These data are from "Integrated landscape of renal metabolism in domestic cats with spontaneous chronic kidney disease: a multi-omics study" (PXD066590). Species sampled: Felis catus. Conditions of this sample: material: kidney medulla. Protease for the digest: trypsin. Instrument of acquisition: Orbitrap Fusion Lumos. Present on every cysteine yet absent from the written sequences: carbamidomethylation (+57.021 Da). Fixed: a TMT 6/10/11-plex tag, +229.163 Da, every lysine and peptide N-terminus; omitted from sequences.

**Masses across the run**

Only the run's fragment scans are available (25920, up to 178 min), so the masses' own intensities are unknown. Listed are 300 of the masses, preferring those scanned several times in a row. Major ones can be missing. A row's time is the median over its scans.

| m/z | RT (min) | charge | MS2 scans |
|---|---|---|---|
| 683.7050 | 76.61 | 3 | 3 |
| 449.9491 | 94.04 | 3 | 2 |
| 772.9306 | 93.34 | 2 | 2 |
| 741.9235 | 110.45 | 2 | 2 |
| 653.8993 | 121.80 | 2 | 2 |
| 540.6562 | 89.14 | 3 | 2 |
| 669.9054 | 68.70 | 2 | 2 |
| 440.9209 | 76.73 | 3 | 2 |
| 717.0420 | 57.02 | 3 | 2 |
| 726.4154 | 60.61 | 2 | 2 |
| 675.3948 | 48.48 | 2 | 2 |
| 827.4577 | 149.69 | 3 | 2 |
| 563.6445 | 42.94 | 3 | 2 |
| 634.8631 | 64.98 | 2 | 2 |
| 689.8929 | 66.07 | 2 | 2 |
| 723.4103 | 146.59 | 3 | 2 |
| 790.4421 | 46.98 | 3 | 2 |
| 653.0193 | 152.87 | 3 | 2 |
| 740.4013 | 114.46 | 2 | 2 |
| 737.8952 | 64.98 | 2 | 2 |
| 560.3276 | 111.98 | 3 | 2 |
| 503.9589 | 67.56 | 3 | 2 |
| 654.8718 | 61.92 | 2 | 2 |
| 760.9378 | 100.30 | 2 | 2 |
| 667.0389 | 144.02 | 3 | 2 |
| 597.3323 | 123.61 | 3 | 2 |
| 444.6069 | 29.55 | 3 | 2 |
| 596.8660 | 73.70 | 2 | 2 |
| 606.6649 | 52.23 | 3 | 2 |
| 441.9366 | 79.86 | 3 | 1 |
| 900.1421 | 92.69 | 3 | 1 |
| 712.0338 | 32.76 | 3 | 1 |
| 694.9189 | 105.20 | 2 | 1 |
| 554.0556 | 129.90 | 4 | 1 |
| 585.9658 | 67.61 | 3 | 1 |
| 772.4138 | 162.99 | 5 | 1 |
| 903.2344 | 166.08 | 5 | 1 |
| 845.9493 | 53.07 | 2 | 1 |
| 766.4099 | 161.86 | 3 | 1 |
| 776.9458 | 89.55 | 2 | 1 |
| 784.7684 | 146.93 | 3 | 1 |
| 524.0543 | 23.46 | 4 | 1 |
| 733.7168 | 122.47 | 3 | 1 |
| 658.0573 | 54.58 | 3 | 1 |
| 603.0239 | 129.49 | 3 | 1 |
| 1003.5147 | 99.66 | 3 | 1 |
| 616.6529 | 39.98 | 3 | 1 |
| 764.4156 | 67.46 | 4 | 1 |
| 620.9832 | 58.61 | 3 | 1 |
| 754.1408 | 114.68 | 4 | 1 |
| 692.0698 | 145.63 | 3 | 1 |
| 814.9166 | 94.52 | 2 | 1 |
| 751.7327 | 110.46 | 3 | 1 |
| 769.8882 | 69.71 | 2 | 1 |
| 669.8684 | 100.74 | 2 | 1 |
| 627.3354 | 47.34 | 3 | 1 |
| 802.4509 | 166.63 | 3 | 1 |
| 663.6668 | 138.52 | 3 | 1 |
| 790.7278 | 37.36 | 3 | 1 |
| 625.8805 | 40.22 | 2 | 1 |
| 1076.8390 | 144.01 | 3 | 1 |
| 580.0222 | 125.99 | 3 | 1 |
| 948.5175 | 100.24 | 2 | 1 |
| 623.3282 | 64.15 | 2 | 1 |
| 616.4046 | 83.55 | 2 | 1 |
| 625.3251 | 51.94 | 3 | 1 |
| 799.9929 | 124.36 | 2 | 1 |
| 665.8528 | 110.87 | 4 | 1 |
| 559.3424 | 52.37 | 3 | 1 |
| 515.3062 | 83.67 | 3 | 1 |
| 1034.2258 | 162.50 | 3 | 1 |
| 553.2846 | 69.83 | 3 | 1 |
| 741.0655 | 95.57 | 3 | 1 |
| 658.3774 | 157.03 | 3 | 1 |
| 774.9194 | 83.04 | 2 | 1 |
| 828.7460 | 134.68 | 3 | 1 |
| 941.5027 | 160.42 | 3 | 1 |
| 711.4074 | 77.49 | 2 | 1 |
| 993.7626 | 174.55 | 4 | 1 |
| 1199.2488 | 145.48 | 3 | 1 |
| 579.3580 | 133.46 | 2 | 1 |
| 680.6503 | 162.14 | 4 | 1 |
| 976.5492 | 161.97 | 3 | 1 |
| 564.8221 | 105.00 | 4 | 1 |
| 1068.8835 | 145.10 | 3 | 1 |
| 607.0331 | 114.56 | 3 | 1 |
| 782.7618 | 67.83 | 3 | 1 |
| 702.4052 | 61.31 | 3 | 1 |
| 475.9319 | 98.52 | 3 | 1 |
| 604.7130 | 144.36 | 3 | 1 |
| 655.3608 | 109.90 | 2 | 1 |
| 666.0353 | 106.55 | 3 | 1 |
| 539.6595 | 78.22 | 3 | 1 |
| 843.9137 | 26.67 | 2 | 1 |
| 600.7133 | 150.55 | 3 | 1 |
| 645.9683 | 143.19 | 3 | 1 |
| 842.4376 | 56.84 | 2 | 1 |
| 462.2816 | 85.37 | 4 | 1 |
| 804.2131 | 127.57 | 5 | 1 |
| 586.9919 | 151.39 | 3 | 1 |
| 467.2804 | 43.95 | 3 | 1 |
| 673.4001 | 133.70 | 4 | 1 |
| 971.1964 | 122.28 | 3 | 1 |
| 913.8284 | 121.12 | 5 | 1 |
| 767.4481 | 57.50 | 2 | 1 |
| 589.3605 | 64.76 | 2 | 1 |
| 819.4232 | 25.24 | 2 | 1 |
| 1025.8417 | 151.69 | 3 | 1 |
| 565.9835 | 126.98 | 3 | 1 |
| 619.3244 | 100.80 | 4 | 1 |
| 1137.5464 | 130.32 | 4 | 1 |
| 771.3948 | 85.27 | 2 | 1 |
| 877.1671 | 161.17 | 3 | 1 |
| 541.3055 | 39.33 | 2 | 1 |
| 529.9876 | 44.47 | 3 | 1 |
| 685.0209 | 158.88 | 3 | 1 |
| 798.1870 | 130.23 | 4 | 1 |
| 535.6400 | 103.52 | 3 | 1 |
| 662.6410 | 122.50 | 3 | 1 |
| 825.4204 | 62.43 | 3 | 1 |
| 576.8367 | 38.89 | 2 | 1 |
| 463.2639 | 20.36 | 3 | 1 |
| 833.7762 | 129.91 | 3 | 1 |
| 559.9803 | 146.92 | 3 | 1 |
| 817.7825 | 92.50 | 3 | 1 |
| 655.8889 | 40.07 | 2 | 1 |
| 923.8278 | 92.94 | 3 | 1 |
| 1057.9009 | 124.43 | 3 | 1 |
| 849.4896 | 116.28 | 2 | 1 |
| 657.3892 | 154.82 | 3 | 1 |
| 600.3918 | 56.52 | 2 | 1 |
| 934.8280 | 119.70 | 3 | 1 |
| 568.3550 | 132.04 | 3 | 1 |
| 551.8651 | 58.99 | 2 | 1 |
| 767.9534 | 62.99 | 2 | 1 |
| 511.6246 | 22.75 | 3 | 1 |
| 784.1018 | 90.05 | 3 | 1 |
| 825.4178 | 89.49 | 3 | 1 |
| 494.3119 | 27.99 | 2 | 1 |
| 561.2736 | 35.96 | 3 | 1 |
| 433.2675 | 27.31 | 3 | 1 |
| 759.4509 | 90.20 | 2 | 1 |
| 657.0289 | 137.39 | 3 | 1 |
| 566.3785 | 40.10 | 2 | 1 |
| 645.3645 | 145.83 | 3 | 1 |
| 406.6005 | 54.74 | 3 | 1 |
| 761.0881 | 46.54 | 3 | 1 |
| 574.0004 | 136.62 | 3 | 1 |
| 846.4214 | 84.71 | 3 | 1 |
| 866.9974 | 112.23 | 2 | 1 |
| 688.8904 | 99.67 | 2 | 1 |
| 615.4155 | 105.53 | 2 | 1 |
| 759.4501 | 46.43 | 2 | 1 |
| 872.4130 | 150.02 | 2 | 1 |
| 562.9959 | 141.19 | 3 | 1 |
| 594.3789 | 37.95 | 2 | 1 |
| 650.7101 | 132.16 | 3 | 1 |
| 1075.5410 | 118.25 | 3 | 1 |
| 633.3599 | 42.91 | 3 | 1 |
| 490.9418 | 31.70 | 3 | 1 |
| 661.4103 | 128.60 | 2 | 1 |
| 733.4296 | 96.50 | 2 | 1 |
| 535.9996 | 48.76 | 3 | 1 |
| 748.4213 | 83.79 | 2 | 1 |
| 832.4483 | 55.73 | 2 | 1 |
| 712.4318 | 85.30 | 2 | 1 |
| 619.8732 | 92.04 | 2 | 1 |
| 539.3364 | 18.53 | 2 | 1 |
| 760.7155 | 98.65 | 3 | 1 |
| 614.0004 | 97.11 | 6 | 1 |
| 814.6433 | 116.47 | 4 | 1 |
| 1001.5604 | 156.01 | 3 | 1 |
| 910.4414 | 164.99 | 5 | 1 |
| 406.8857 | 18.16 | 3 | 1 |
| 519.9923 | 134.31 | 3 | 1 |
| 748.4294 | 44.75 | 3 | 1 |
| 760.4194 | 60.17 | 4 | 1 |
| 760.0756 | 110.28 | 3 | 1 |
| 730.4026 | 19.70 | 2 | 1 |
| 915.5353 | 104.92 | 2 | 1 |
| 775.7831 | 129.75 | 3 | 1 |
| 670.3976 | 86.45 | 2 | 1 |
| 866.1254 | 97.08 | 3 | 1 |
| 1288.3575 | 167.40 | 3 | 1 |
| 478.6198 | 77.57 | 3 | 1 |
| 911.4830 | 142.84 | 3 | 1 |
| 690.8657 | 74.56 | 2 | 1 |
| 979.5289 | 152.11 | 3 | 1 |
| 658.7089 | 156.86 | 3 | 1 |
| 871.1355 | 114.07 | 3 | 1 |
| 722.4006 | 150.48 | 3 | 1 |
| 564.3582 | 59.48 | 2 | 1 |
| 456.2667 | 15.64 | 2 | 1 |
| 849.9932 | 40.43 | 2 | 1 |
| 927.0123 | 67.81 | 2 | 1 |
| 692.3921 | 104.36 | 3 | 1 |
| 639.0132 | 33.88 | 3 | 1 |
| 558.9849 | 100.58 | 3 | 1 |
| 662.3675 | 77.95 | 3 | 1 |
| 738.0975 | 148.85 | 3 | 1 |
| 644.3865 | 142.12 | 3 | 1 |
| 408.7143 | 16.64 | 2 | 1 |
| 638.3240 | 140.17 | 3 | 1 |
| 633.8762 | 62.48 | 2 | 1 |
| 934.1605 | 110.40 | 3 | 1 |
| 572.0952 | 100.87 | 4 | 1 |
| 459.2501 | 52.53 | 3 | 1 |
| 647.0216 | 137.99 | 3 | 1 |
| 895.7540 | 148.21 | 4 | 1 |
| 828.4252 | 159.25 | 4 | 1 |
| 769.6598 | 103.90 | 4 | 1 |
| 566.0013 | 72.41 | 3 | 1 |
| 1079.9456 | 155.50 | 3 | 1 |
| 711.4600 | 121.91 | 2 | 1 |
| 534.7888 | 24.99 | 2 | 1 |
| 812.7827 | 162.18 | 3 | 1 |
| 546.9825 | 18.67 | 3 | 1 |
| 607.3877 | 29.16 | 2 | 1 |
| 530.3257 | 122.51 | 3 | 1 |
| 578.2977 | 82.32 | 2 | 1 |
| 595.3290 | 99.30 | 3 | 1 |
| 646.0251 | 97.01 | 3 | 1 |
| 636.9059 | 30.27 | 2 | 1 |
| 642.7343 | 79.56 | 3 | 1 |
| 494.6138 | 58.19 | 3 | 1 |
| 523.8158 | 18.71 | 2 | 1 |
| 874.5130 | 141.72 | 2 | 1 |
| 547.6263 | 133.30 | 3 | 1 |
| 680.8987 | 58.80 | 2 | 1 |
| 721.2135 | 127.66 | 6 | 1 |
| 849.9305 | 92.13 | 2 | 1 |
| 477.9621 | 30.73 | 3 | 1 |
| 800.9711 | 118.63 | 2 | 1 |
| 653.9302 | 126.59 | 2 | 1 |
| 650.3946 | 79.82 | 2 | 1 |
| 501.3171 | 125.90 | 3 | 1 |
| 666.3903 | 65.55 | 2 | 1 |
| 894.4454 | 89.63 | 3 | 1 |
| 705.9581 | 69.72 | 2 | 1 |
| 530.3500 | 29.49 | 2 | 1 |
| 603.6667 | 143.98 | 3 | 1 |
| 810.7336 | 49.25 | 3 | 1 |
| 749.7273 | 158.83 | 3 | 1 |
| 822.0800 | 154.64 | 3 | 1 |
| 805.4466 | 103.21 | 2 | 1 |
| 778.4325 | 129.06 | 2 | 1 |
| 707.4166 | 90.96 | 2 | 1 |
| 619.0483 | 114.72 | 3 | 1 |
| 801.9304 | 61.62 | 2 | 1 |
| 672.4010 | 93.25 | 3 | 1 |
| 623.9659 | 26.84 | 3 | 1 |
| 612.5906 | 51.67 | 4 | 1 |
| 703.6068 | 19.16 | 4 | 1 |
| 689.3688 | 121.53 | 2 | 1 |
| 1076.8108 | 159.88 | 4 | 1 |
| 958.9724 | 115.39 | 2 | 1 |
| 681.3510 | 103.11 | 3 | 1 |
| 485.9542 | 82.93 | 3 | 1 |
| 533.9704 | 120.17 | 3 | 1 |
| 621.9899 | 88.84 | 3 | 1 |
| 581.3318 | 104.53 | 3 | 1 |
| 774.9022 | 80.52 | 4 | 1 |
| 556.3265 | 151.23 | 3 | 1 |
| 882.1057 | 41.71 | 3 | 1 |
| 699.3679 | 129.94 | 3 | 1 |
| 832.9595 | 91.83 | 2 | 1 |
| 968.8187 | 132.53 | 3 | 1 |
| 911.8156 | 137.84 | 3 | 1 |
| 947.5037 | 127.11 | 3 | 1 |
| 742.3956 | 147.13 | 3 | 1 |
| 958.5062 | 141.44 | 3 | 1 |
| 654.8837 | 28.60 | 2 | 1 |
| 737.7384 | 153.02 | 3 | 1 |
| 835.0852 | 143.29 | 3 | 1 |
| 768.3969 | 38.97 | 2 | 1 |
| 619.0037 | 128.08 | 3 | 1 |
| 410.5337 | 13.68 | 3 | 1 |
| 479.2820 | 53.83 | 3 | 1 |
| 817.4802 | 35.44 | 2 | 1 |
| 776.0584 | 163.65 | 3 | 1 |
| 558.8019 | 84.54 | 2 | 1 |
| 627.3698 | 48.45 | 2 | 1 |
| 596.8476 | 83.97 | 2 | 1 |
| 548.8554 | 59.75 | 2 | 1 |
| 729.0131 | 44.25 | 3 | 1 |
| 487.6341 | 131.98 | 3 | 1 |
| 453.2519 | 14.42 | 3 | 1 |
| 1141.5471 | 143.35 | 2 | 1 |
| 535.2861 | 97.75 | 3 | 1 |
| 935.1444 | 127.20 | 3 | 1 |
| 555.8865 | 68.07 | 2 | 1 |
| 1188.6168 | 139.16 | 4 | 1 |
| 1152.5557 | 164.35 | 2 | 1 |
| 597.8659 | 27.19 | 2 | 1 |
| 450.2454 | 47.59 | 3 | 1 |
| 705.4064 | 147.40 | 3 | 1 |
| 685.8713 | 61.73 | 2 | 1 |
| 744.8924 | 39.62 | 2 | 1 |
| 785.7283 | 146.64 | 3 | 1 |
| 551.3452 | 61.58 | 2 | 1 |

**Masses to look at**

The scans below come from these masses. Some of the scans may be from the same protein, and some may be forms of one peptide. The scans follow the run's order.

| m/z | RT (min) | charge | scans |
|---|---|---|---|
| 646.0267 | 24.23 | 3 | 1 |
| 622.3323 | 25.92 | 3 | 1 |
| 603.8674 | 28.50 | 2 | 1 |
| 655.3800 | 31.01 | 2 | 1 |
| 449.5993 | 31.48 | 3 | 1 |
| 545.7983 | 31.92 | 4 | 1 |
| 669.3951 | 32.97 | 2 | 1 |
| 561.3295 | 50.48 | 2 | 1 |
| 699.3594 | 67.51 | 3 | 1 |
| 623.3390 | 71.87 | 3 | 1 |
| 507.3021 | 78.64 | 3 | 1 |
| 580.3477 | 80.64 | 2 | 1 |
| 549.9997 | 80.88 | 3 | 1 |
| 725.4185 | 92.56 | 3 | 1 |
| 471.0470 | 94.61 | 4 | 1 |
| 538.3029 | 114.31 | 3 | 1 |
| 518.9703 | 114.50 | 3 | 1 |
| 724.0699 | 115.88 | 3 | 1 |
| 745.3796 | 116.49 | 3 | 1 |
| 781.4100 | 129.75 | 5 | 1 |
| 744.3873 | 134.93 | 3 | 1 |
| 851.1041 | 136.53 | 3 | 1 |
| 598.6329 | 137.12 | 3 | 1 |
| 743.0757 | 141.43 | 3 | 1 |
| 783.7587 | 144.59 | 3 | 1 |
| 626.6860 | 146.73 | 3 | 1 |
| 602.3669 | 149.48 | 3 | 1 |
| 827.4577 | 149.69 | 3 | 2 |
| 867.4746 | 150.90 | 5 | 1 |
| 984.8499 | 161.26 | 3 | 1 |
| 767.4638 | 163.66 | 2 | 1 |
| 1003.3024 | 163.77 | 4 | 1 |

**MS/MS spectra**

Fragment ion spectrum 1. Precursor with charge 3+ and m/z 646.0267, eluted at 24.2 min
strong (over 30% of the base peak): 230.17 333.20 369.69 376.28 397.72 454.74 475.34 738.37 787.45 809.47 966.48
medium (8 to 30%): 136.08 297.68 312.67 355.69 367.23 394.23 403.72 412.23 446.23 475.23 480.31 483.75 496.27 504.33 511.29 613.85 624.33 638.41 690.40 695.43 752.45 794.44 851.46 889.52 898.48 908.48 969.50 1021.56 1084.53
Fragment ions: {"y5": 787.45, "y1": 376.28, "b6^2": 454.74, "cleaved tag": 230.17, "b5^2": 397.72, "b4^2": 333.20, "b6": 908.48, "y4": 690.40, "b3^2": 297.68, "y5^2": 394.23, "y2": 504.33, "b5": 794.44, "b7": 1021.56, "b2": 480.31, "y6-17": 898.48, "b7^2": 511.29, "b6-17^2": 446.23}
ID: IHNAENIQPGEQK [0.98]
Likely also present: HEQNIDCGGGYVK, charge 3, m/z 645.66; its peaks: y2 475.34, b2 496.27, b3 624.33, y3 638.41, y4 695.43, b4 738.37, y5 752.45, y6 809.47, b5 851.46, b6 966.48, y7 969.50, y8 1084.53

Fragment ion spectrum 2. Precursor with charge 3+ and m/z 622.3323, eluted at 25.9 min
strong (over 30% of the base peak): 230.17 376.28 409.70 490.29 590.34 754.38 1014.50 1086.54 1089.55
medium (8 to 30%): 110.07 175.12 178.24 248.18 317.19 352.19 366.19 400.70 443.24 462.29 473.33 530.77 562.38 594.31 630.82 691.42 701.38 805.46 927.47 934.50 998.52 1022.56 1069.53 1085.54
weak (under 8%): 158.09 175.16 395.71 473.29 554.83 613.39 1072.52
Fragment ions: {"cleaved tag": 230.17, "y1": 376.28, "b5^2": 409.70, "imm H": 110.07, "b3": 594.31, "y3": 562.38, "b5-18^2": 400.70, "b7^2": 530.77, "y5": 805.46, "b4^2": 366.19, "y6": 934.50, "y4": 691.42}
ID: YNSHSLENESVK [0.99]

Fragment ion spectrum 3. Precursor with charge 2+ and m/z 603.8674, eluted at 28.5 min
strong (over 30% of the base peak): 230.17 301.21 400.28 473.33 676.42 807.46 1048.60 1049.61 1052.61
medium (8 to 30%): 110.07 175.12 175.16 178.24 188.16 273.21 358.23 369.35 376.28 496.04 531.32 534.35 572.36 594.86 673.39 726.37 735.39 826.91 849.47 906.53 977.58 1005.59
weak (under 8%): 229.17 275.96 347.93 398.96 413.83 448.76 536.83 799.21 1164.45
Fragment ions: {"cleaved tag": 230.17, "b2": 400.28, "b1": 301.21, "y6": 807.46, "y5": 676.42, "y1": 376.28, "y3": 534.35, "y7": 906.53, "b5": 673.39, "b3": 531.32, "a1": 273.21, "parent-18^2": 594.86}
ID: AVMAAGTK [0.98]

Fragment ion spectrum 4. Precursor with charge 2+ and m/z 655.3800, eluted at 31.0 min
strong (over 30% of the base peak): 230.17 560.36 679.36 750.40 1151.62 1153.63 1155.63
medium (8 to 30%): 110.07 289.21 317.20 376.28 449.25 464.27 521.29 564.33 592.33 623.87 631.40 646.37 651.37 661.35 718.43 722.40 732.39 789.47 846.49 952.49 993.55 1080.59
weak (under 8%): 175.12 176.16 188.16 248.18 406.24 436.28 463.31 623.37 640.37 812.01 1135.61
Fragment ions: {"cleaved tag": 230.17, "y3": 560.36, "b5": 679.36, "b6": 750.40, "y4": 631.40, "b1": 317.20, "b4": 592.33, "y1": 376.28, "y7": 846.49, "y5": 718.43, "b2": 464.27, "b3": 521.29, "y8": 993.55, "a6": 722.40, "parent-18^2": 646.37, "a1": 289.21, "a5": 651.37, "a4": 564.33, "y6": 789.47, "b6-18": 732.39, "b5-18": 661.35, "y2": 463.31, "a2": 436.28}
ID: SFGASAPSK [0.99]

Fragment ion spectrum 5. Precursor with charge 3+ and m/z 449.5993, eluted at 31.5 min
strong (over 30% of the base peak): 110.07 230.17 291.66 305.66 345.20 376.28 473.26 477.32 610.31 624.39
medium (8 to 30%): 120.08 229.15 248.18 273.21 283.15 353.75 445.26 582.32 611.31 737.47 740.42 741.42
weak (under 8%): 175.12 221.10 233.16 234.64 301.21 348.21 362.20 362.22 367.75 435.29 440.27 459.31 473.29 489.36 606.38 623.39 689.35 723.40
Fragment ions: {"b2": 473.26, "imm H": 110.07, "y3": 624.39, "y1": 376.28, "y2": 477.32, "b3": 610.31, "cleaved tag": 230.17, "b3^2": 305.66, "b1": 345.20, "a2": 445.26, "a3": 582.32, "y4": 737.47, "imm F": 120.08, "y2-18": 459.31, "y3-18": 606.38, "b4": 723.40, "b4^2": 362.20}
ID: DQHLFTK [0.99]

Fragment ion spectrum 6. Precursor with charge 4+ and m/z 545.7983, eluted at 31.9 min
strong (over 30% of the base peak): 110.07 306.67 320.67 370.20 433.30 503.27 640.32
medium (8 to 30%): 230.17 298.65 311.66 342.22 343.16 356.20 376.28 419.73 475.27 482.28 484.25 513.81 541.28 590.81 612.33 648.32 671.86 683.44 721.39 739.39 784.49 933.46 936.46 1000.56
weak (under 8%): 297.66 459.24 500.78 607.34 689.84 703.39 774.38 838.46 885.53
Fragment ions: {"y2": 433.30, "b4^2": 320.67, "imm H": 110.07, "b3": 503.27, "b4": 640.32, "b5^2": 370.20, "b8^2": 541.28, "y4": 683.44, "cleaved tag": 230.17, "y4^2": 342.22, "y11^2": 721.39, "b10^2": 648.32, "b7^2": 484.25, "y10^2": 671.86, "b6^2": 419.73, "y1": 376.28, "b9^2": 590.81, "y5": 784.49, "y7": 1000.56, "a4": 612.33, "b5": 739.39, "a3": 475.27, "int VEN": 343.16, "b4-18^2": 311.66, "b11-18^2": 689.84, "y6": 885.53, "y9^2": 607.34, "b6": 838.46, "y7^2": 500.78}
ID: DGTHVVENVDTTHIGK [0.99]

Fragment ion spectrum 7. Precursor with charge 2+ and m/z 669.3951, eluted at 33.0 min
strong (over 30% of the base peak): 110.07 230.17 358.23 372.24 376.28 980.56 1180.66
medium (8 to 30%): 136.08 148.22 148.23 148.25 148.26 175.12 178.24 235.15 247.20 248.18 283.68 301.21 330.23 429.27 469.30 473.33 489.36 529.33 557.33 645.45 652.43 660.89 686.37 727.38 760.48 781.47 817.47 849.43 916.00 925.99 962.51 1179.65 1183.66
Fragment ions: {"cleaved tag": 230.17, "y1": 376.28, "y6": 980.56, "b1": 358.23, "y2": 489.36, "b4": 686.37, "b5": 849.43, "b3": 557.33, "a1": 330.23, "y3": 652.43, "b2": 429.27, "parent-17^2": 660.89, "imm Y": 136.08, "y4": 781.47, "b6": 962.51, "a3": 529.33}
ID: QAQEYLK [0.99]

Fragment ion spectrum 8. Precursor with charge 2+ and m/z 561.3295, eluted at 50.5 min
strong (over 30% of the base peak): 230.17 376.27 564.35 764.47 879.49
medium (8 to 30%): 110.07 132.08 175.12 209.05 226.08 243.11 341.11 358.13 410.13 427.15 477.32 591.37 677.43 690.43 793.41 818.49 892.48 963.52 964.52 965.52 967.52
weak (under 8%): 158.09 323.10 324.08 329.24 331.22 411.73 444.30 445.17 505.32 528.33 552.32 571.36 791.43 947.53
Fragment ions: {"cleaved tag": 230.17, "y1": 175.12, "b3": 591.37, "b4": 690.43, "b6": 818.49, "parent-18^2": 552.32, "y7": 791.43, "b2": 444.30, "b1": 331.22, "y1-17": 158.09, "b7": 947.53}
ID: TLFVAGER [0.90]

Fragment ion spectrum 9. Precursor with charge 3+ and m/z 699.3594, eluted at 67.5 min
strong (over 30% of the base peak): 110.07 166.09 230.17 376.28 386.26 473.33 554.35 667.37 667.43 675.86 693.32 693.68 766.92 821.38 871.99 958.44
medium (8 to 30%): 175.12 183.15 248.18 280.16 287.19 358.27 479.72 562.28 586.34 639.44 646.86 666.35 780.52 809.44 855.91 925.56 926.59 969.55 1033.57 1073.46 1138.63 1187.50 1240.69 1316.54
Fragment ions: {"b4": 554.35, "b5": 667.43, "y5": 693.32, "y6": 821.38, "b2": 386.26, "cleaved tag": 230.17, "imm H": 110.07, "parent-17^3": 693.68, "y7": 958.44, "y10": 1316.54, "b6": 780.52, "a2": 358.27, "a5": 639.44, "y8": 1073.46, "y4": 562.28, "y7^2": 479.72, "y9": 1187.50, "y1": 175.12, "y14^2": 855.91, "b9": 1138.63, "b1": 287.19}
ID: GVPALIENDHQMNCIR [0.99]

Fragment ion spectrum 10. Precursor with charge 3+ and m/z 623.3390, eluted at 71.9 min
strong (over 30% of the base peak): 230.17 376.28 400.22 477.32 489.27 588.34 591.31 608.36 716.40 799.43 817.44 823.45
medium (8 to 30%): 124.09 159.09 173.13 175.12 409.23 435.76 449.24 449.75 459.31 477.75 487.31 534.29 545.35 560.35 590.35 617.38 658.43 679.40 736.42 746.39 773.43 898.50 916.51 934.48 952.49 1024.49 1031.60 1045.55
Fragment ions: {"y2": 477.32, "b5": 817.44, "y1": 376.28, "b4": 716.40, "y3": 608.36, "b3": 588.34, "b5-18": 799.43, "cleaved tag": 230.17, "y6": 823.45, "b2": 489.27, "y7": 952.49, "y5": 736.42, "b6": 916.51, "y4": 679.40, "y2-18": 459.31, "b7": 1045.55, "a3": 560.35, "b6-18": 898.50, "y7-18": 934.48, "y3-18": 590.35}
ID: VCVQTVESGAMTK [0.99]

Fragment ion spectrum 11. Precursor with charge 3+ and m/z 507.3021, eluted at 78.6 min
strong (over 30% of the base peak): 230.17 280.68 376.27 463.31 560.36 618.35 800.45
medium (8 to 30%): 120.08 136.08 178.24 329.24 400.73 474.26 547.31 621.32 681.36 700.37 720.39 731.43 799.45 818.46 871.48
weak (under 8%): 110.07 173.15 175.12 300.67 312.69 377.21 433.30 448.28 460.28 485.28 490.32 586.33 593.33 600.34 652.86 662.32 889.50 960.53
Fragment ions: {"y3": 560.36, "b4": 618.35, "b6-18": 800.45, "cleaved tag": 230.17, "y1": 376.27, "y2": 463.31, "y3^2": 280.68, "b5": 731.43, "b3": 547.31, "b6": 818.46, "b7-18": 871.48, "b1": 329.24, "b7": 889.50, "b2": 460.28, "b8": 960.53, "b4-18": 600.34}
ID: VMSALSAAPSK [0.99]

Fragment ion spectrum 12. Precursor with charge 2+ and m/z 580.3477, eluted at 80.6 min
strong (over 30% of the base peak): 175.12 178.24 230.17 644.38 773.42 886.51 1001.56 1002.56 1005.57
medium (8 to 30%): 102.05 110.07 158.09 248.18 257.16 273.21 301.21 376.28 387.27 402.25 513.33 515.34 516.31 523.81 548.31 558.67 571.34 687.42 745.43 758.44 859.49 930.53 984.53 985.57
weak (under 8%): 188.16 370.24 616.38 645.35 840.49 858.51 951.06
Fragment ions: {"b5": 773.42, "b6": 886.51, "cleaved tag": 230.17, "y1": 175.12, "b4": 644.38, "y3": 387.27, "y7": 859.49, "b1": 301.21, "b7": 985.57, "parent-18^2": 571.34, "a5": 745.43, "y4": 516.31, "y2-17": 257.16, "b3": 515.34, "y6": 758.44, "imm E": 102.05, "b2": 402.25, "a1": 273.21, "y1-17": 158.09, "a6": 858.51, "y5": 645.35, "y3-17": 370.24, "a4": 616.38}
ID: ATLEELVR [0.99]

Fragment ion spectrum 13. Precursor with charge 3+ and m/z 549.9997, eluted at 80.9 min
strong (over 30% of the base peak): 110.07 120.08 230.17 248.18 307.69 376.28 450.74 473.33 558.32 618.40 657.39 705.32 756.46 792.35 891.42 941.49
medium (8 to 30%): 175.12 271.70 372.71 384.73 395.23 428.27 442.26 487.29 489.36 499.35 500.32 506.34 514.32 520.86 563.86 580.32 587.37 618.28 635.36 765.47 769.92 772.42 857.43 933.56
Fragment ions: {"b3^2": 307.69, "cleaved tag": 230.17, "y1": 376.28, "y3": 618.40, "imm F": 120.08, "b8^2": 580.32, "y2": 489.36, "b6^2": 442.26, "y4": 765.47, "y6": 933.56}
ID: RLDTPAFELK [0.99]

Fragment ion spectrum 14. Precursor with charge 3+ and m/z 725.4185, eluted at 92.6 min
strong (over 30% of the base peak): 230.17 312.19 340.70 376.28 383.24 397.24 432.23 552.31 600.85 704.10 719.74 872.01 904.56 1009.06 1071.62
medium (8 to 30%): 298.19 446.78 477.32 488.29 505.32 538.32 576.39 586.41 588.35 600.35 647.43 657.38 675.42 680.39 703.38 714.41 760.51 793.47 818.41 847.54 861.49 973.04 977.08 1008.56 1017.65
Fragment ions: {"cleaved tag": 230.17, "y1": 376.28, "y7": 1071.62, "b5^2": 552.31, "parent-17^3": 719.74, "b2": 432.23, "y10^2": 872.01, "y2": 505.32, "b8^2": 714.41, "y2-17": 488.29, "y5": 861.49, "b7^2": 657.38}
ID: SDQWKPLNLEEK [0.99]

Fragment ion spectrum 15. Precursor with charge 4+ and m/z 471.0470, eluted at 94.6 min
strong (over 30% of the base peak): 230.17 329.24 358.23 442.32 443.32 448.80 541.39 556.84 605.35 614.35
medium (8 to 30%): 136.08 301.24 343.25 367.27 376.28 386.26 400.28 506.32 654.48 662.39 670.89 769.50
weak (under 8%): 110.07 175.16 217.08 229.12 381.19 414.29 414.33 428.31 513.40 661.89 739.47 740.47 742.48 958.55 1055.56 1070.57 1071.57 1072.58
Fragment ions: {"b3": 541.39, "b2": 442.32, "y3^2": 448.80, "y6^2": 614.35, "y5^2": 556.84, "b1": 329.24, "cleaved tag": 230.17, "y6-18^2": 605.35, "y4^2": 506.32, "y1": 376.28, "y2^2": 367.27, "b5": 769.50, "a1": 301.24, "y7-18^2+i": 662.39, "y7^2": 670.89, "b4": 654.48, "imm Y": 136.08, "a3": 513.40, "y7-18^2": 661.89, "a2": 414.33, "int LD": 229.12, "int DT": 217.08}
ID: VLVLDTDYKK [0.99]

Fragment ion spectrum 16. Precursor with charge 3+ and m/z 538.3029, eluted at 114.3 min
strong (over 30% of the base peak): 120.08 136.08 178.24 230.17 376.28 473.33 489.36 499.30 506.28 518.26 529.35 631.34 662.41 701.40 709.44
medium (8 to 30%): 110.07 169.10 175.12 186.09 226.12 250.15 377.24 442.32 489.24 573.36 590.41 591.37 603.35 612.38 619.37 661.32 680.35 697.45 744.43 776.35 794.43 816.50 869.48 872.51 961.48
Fragment ions: {"y1": 376.28, "y2": 489.36, "b4": 631.34, "cleaved tag": 230.17, "b3": 518.26, "y4": 709.44, "imm Y": 136.08, "b5": 744.43, "y5": 869.48, "a4": 603.35, "b7": 961.48}
ID: AGCILCGYLK [0.99]

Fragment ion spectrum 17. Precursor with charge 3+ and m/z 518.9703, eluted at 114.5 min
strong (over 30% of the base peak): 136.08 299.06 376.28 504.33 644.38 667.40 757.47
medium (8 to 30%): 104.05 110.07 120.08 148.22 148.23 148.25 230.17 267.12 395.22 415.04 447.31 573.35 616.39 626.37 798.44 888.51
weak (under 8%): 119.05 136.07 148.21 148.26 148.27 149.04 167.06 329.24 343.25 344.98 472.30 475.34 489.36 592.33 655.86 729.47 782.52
Fragment ions: {"y3": 504.33, "b5": 757.47, "b4": 644.38, "y4": 667.40, "imm Y": 136.08, "y1": 376.28, "b6": 888.51, "y2": 447.31, "cleaved tag": 230.17, "imm M": 104.05, "b3": 573.35, "y5": 798.44, "b4-18": 626.37, "a4": 616.39, "b1": 343.25, "b2": 472.30, "a5": 729.47}
ID: LETALMYGAK [0.99]

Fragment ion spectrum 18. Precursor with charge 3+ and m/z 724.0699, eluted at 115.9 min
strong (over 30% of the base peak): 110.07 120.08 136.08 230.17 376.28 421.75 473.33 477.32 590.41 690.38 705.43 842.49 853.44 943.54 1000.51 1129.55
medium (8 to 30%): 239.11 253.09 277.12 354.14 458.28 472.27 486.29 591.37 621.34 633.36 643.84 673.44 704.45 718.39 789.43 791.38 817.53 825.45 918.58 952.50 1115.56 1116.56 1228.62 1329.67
Fragment ions: {"imm H": 110.07, "imm Y": 136.08, "y1": 376.28, "cleaved tag": 230.17, "y3": 591.37, "b4": 718.39, "b6": 952.50, "y4": 704.45, "b3": 621.34, "b5": 789.43, "b7": 1115.56, "b2": 458.28, "y5": 817.53, "y6": 918.58}
ID: LDYPAYYHTLITNK [0.98]

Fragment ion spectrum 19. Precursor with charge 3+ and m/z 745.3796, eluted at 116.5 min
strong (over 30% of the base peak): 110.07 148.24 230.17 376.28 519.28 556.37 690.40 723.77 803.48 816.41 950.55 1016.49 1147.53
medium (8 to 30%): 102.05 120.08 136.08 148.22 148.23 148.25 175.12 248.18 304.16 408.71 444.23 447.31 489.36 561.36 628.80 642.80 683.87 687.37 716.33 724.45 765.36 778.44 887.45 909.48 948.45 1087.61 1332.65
Fragment ions: {"imm H": 110.07, "b9": 1147.53, "y1": 376.28, "cleaved tag": 230.17, "b8": 1016.49, "y5": 803.48, "y6": 950.55, "y4": 690.40, "b6": 816.41, "b3": 519.28, "y3": 561.36, "imm F": 120.08, "y2": 447.31, "b5": 687.37, "b10^2": 642.80, "b11^2": 716.33, "imm E": 102.05, "b7": 887.45, "y7": 1087.61}
ID: GMTPAEAEMHFLENAK [0.99]

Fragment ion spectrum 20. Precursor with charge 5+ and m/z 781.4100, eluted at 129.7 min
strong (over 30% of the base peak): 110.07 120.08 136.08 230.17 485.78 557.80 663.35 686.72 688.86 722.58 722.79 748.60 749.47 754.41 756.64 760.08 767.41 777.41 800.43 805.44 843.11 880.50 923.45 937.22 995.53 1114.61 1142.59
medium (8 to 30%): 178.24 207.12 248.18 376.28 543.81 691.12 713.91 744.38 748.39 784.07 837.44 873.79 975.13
Fragment ions: {"b12^2": 777.41, "b14^3": 686.72, "b17^3": 800.43, "b18^3": 843.11, "y7": 1142.59, "cleaved tag": 230.17, "y6": 995.53, "b8^2": 557.80, "b6^2": 485.78, "y5": 880.50, "b10^2": 663.35, "imm H": 110.07, "imm F": 120.08, "y13^2": 923.45, "y4": 767.41, "y9^2": 688.86, "b8": 1114.61, "y15^3": 784.07, "y10-17^2": 744.38}
ID: RILNEDGSPNLDFKPEDQPHFDIKDEF [0.90]

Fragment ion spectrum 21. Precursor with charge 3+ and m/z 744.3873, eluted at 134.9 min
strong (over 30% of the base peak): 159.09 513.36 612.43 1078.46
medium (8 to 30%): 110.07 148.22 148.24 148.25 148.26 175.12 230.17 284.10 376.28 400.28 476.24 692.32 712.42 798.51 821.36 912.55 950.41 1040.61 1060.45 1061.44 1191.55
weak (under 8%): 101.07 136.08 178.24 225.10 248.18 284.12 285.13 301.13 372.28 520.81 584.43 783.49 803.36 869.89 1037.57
Fragment ions: {"b4": 612.43, "b3": 513.36, "y9": 1078.46, "imm W": 159.09, "b5": 798.51, "y8": 950.41, "y9-17": 1061.44, "b7": 1040.61, "cleaved tag": 230.17, "b2": 400.28, "y10": 1191.55, "b6": 912.55, "y7": 821.36, "y6": 692.32, "y9-18": 1060.45, "y1": 175.12, "y4": 476.24, "int WN": 301.13, "a4": 584.43, "y7-18": 803.36, "imm Q": 101.07, "a2": 372.28}
ID: GLLVWNQIQEESEETAR [0.99]

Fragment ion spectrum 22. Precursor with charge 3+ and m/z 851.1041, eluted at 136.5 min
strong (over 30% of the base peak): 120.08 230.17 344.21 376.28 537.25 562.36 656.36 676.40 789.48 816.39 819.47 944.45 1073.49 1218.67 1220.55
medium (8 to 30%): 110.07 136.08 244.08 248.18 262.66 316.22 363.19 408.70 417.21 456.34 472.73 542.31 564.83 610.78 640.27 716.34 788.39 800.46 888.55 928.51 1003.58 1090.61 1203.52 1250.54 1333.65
Fragment ions: {"y1": 376.28, "b7": 1073.49, "y3": 676.40, "y4": 789.48, "cleaved tag": 230.17, "y2": 562.36, "b4": 656.36, "b1": 344.21, "imm F": 120.08, "b8": 1220.55, "b5": 816.39, "b6": 944.45, "y9": 1218.67, "b3": 542.31, "y7": 1090.61, "y6": 1003.58, "b9": 1333.65, "y5": 888.55, "b8-17": 1203.52, "a5": 788.39, "a1": 316.22}
ID: NPTNCQEFLGASDVINWK [0.99]

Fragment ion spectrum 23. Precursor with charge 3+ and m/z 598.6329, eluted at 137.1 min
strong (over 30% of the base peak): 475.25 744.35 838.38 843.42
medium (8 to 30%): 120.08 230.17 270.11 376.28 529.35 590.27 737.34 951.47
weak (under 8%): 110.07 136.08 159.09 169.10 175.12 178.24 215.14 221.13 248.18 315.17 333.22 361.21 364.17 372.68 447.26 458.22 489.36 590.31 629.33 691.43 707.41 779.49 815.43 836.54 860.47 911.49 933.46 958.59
Fragment ions: {"b5": 744.35, "y6": 838.38, "b2": 475.25, "b6": 843.42, "y5": 737.34, "y7": 951.47, "cleaved tag": 230.17, "imm F": 120.08, "y4": 590.27, "int PGD": 270.11, "y1": 175.12, "b4": 629.33, "y7-18": 933.46, "b1": 361.21, "y3-17": 458.22, "a6": 815.43, "imm W": 159.09, "int IT": 215.14, "a2": 447.26, "a1": 333.22}
ID: MNPGDVITFDNWR [0.99]

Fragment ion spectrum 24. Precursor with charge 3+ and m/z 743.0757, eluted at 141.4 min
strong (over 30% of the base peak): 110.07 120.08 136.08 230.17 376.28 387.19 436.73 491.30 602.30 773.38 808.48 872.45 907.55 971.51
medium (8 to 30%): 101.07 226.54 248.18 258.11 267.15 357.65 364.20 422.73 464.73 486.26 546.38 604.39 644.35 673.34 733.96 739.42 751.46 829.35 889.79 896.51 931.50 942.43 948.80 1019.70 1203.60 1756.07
Fragment ions: {"b6^2": 436.73, "y1": 376.28, "imm F": 120.08, "cleaved tag": 230.17, "b5^2": 387.19, "y2": 491.30, "b5": 773.38, "b7": 971.51, "y5": 808.48, "b6": 872.45, "imm Y": 136.08, "imm H": 110.07, "y6": 907.55, "b9-18^2": 602.30, "b7^2": 486.26, "y3": 604.39, "y4": 751.46, "b9-18": 1203.60}
ID: HYAGDVVYSVVGFIDK [0.99]

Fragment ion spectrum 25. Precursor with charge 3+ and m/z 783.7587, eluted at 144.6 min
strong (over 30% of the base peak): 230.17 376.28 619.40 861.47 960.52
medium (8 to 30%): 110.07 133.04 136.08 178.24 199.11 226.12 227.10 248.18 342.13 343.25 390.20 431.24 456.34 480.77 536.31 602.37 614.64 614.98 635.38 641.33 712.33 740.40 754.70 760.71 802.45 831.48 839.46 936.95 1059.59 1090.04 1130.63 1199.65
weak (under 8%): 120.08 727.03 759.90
Fragment ions: {"y5": 861.47, "b6": 960.52, "b3": 619.40, "y1": 376.28, "cleaved tag": 230.17, "b5": 831.48, "y3": 635.38, "y2": 536.31, "b8": 1130.63, "b7": 1059.59, "imm C(cam)": 133.04, "int PDE": 342.13, "b2": 456.34, "int PE": 227.10, "b1": 343.25, "y5^2": 431.24, "imm Y": 136.08, "int PE-28": 199.11, "y11^2": 759.90}
ID: ILYPDEVACVVPEVCK [0.99]

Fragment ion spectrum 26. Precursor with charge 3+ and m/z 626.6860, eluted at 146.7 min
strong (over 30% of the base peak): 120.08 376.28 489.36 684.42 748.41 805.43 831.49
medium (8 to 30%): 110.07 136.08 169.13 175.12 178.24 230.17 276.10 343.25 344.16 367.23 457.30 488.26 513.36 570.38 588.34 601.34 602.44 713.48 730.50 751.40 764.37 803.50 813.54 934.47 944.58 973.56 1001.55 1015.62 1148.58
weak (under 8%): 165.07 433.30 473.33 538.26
Fragment ions: {"b5": 684.42, "imm F": 120.08, "b6": 831.49, "cleaved tag": 230.17, "imm H": 110.07, "b3": 457.30, "b4": 570.38, "y9": 934.47, "a6": 803.50, "b7": 944.58, "y7": 764.37, "b8": 1015.62}
ID: GLGINFLAVATHELGH [0.90]

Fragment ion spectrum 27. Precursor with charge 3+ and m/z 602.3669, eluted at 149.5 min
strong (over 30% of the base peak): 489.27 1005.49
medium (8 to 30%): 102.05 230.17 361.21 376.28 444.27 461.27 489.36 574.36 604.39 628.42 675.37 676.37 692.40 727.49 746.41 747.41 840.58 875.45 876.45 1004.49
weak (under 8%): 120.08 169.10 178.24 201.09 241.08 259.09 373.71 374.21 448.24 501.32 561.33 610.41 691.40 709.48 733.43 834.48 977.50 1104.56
Fragment ions: {"y1": 376.28, "b5": 727.49, "cleaved tag": 230.17, "b6": 840.58, "b4": 628.42, "imm E": 102.05, "y3": 604.39, "y2": 489.36, "b5-18": 709.48, "y5": 834.48, "b4-18": 610.41, "y4": 733.43}
ID: IIATVLMTEDIK [0.99]

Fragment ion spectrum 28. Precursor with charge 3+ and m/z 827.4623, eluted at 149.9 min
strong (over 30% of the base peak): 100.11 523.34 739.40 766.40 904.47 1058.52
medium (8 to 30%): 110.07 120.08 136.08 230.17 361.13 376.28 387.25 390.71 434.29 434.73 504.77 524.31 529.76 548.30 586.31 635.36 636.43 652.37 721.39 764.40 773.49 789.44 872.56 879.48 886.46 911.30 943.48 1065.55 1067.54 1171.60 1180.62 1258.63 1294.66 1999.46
Fragment ions: {"b6": 904.47, "y2": 523.34, "imm F": 120.08, "y3": 636.43, "b7": 1067.54, "cleaved tag": 230.17, "y4": 773.49, "y1": 376.28, "imm Y": 136.08, "b6-18": 886.46, "b9": 1294.66, "imm H": 110.07, "b5": 789.44, "b3": 548.30, "b8": 1180.62, "y4^2": 387.25}
ID: GFNLQDYLNVTNVHLFK [0.99]

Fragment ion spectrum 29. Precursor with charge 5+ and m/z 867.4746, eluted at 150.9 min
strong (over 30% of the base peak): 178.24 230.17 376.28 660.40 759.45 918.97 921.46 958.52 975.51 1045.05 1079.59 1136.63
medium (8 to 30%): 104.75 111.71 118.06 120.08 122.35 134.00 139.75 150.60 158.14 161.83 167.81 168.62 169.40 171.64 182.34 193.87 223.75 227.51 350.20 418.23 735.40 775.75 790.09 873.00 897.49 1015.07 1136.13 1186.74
Fragment ions: {"b7^2": 660.40, "b15^2": 1079.59, "b13^2": 958.52, "y1": 376.28, "y12^2": 975.51, "cleaved tag": 230.17, "b16^2+i": 1136.63, "b9^2": 759.45, "y11^2": 918.97, "y6": 921.46, "b14^2": 1015.07, "y4": 735.40, "b16^2": 1136.13}
ID: VYVEELKPTPEGDLEILLQKWEN[Deamidated]GECAQK [0.85] or something else [0.15]

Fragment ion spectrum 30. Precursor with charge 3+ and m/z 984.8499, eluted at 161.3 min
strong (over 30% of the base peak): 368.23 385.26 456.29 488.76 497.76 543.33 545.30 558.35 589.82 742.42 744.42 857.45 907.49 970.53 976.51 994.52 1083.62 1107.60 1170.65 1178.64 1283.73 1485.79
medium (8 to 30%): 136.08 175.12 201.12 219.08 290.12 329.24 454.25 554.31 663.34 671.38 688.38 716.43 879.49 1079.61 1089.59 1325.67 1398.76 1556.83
Fragment ions: {"y11": 1170.65, "b7": 994.52, "y7": 742.42, "b5": 744.42, "b7-18": 976.51, "y9": 970.53, "b6": 907.49, "y8": 857.45, "y3": 385.26, "b9": 1178.64, "b8": 1107.60, "b4": 558.35, "y14": 1485.79, "y4": 456.29, "y10": 1083.62, "y3-17": 368.23, "y12": 1283.73, "y5": 543.33, "int AM[Oxidation]": 219.08, "b8-18": 1089.59, "y13": 1398.76, "int AM[Oxidation]A": 290.12, "imm Y": 136.08, "y1": 175.12, "y6": 671.38, "y15": 1556.83, "b10": 1325.67, "a6": 879.49, "a5": 716.43, "b1": 329.24, "int SL": 201.12, "a8": 1079.61}
ID: VAGTWYSLAM[Oxidation]AASDISLLDAQSAPLR [0.99]

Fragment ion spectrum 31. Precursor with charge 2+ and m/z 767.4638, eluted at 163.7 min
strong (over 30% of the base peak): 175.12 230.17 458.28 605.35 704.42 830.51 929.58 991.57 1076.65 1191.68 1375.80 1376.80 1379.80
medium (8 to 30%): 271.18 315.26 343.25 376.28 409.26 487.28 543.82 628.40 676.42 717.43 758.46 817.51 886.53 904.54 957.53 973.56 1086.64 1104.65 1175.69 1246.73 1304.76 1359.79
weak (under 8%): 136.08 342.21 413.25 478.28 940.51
Fragment ions: {"y10": 1076.65, "b2": 458.28, "cleaved tag": 230.17, "y11": 1191.68, "b4": 704.42, "y1": 175.12, "y8": 830.51, "y9": 929.58, "b7": 991.57, "b3": 605.35, "parent-18^2": 758.46, "b9": 1175.69, "b5": 817.51, "b7-18": 973.56, "b10": 1246.73, "a1": 315.26, "b1": 343.25, "y7": 717.43, "b8": 1104.65, "b8-18": 1086.64, "y2-17": 271.18, "a4": 676.42, "b6": 904.54, "b6-18": 886.53, "y3-17": 342.21, "y4-17": 413.25}
ID: LDFVLSSLAALR [0.99]

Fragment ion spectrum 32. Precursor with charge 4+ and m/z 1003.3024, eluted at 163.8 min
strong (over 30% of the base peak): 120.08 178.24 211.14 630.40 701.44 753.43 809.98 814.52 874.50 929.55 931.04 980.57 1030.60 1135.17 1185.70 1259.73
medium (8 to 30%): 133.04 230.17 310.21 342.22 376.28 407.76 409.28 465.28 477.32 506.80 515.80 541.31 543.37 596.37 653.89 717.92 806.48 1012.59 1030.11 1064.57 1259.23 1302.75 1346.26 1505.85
Fragment ions: {"y16^2": 1135.17, "b5": 701.44, "b7": 929.55, "b8": 1030.60, "b6": 814.52, "y9^2": 753.43, "y11^2": 874.50, "y12^2": 931.04, "int PL": 211.14, "b4": 630.40, "y13^2": 980.57, "y10^2": 809.98, "y18^2+i": 1259.73, "imm F": 120.08, "y17^2": 1185.70, "cleaved tag": 230.17, "y6^2": 596.37, "y1": 376.28, "int PLV": 310.21, "b3": 543.37, "y2": 477.32, "imm C(cam)": 133.04, "y19^2": 1302.75, "y20^2": 1346.26, "y9": 1505.85, "int PLVV": 409.28, "y18^2": 1259.23, "b8-18": 1012.59, "y7^2": 653.89, "y8^2": 717.92, "y14^2": 1030.11}
ID: VTLSALDTCESSFTPLVVLELAQDVKEETK [0.99]

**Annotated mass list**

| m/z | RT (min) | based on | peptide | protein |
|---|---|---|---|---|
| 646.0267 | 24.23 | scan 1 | IHNAENIQPGEQK | EIF4G1 |
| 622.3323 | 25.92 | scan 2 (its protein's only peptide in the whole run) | YNSHSLENESVK | MTM1 (rests on one peptide) |
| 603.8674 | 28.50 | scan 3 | AVMAAGTK | SARDH |
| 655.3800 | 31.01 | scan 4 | SFGASAPSK | ALPK3 |
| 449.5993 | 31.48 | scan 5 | DQHLFTK | SPG7 |
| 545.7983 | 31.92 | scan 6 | DGTHVVENVDTTHIGK | F13A1 |
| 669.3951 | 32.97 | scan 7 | QAQEYLK | MMP7 |
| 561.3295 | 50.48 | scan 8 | TLFVAGER | ACSS3 |
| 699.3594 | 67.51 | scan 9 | GVPALIENDHQMNCIR | AGL |
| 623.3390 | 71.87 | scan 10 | VCVQTVESGAMTK | IDH2 |
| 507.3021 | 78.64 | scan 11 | VMSALSAAPSK | MICOS complex subunit MIC13 (A0ABI7ZTI4) |
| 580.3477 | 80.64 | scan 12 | ATLEELVR | HARS1 |
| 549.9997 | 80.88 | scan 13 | RLDTPAFELK | a variant or close relative of HARS1 |
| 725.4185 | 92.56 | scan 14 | SDQWKPLNLEEK | EIF4G1 |
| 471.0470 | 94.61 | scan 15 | VLVLDTDYKK | LGB of Bos taurus, a contaminant |
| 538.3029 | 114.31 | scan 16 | AGCILCGYLK | SLC5A2 |
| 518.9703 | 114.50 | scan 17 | LETALMYGAK | F13A1 |
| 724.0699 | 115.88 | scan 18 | LDYPAYYHTLITNK | GLYAT |
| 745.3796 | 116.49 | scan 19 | GMTPAEAEMHFLENAK | EPB41L3 |
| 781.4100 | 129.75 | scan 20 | RILNEDGSPNLDFKPEDQPHFDIKDEF | NENF |
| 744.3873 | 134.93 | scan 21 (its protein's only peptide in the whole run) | GLLVWNQIQEESEETAR | Solute carrier family 23 member 1-like (A0ABI7WHL7) (rests on one peptide) |
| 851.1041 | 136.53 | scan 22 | NPTNCQEFLGASDVINWK | GLYAT |
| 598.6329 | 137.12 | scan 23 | MNPGDVITFDNWR | BBOX1 |
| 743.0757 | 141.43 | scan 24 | HYAGDVVYSVVGFIDK | MYO1E |
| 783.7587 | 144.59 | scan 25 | ILYPDEVACVVPEVCK | SLC5A2 |
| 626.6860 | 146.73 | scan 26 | GLGINFLAVATHELGH | MMP7 |
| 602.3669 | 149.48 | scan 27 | IIATVLMTEDIK | EIF4G1 |
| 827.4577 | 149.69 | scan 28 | GFNLQDYLNVTNVHLFK | F13A1 |
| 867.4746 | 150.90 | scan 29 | VYVEELKPTPEGDLEILLQKWEN[Deamidated]GECAQK | LGB of Bos taurus, a contaminant |
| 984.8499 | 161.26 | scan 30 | VAGTWYSLAM[Oxidation]AASDISLLDAQSAPLR | LGB of Bos taurus, a contaminant |
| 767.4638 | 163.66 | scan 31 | LDFVLSSLAALR | RMDN3 |
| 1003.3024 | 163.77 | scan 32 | VTLSALDTCESSFTPLVVLELAQDVKEETK | ANO10 |

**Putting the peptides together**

- Scans 1, 14 and 27: 3 peptides of Eukaryotic translation initiation factor 4 gamma 1 (EIF4G1, A0ABI7YJP0). These scans cover residues 591-603, 608-619 and 725-736 of its 1610 residues.
- Scans 6, 17 and 28: 3 peptides of Transglutaminase-like domain-containing protein (F13A1, A0ABI7ZRT8). These scans cover residues 39-55, 448-463 and 495-504 of its 732 residues.
- Scans 7 and 26: 2 peptides of Matrilysin (MMP7, P55032). These scans cover residues 29-35 and 198-213 of its 262 residues.
- Scans 12 and 13: 2 peptides of Histidine--tRNA ligase, cytoplasmic (HARS1, A0ABI8AAL7) or of its close relatives.
- Scans 15, 29 and 30: 3 peptides of Beta-lactoglobulin (LGB, P02754, Bos taurus), a common contaminant. These scans cover residues 31-85 and 108-117 of its 178 residues.
- Scans 16 and 25: 2 peptides of Solute carrier family 5 member 2 (SLC5A2, A0ABI7Y3G9). These scans cover residues 739-748 and 764-779 of its 1100 residues.
- Scans 18 and 22: 2 peptides of Glycine N-acyltransferase-like protein (GLYAT, A0ABI7YFY7). These scans cover residues 81-98 and 256-269 of its 295 residues.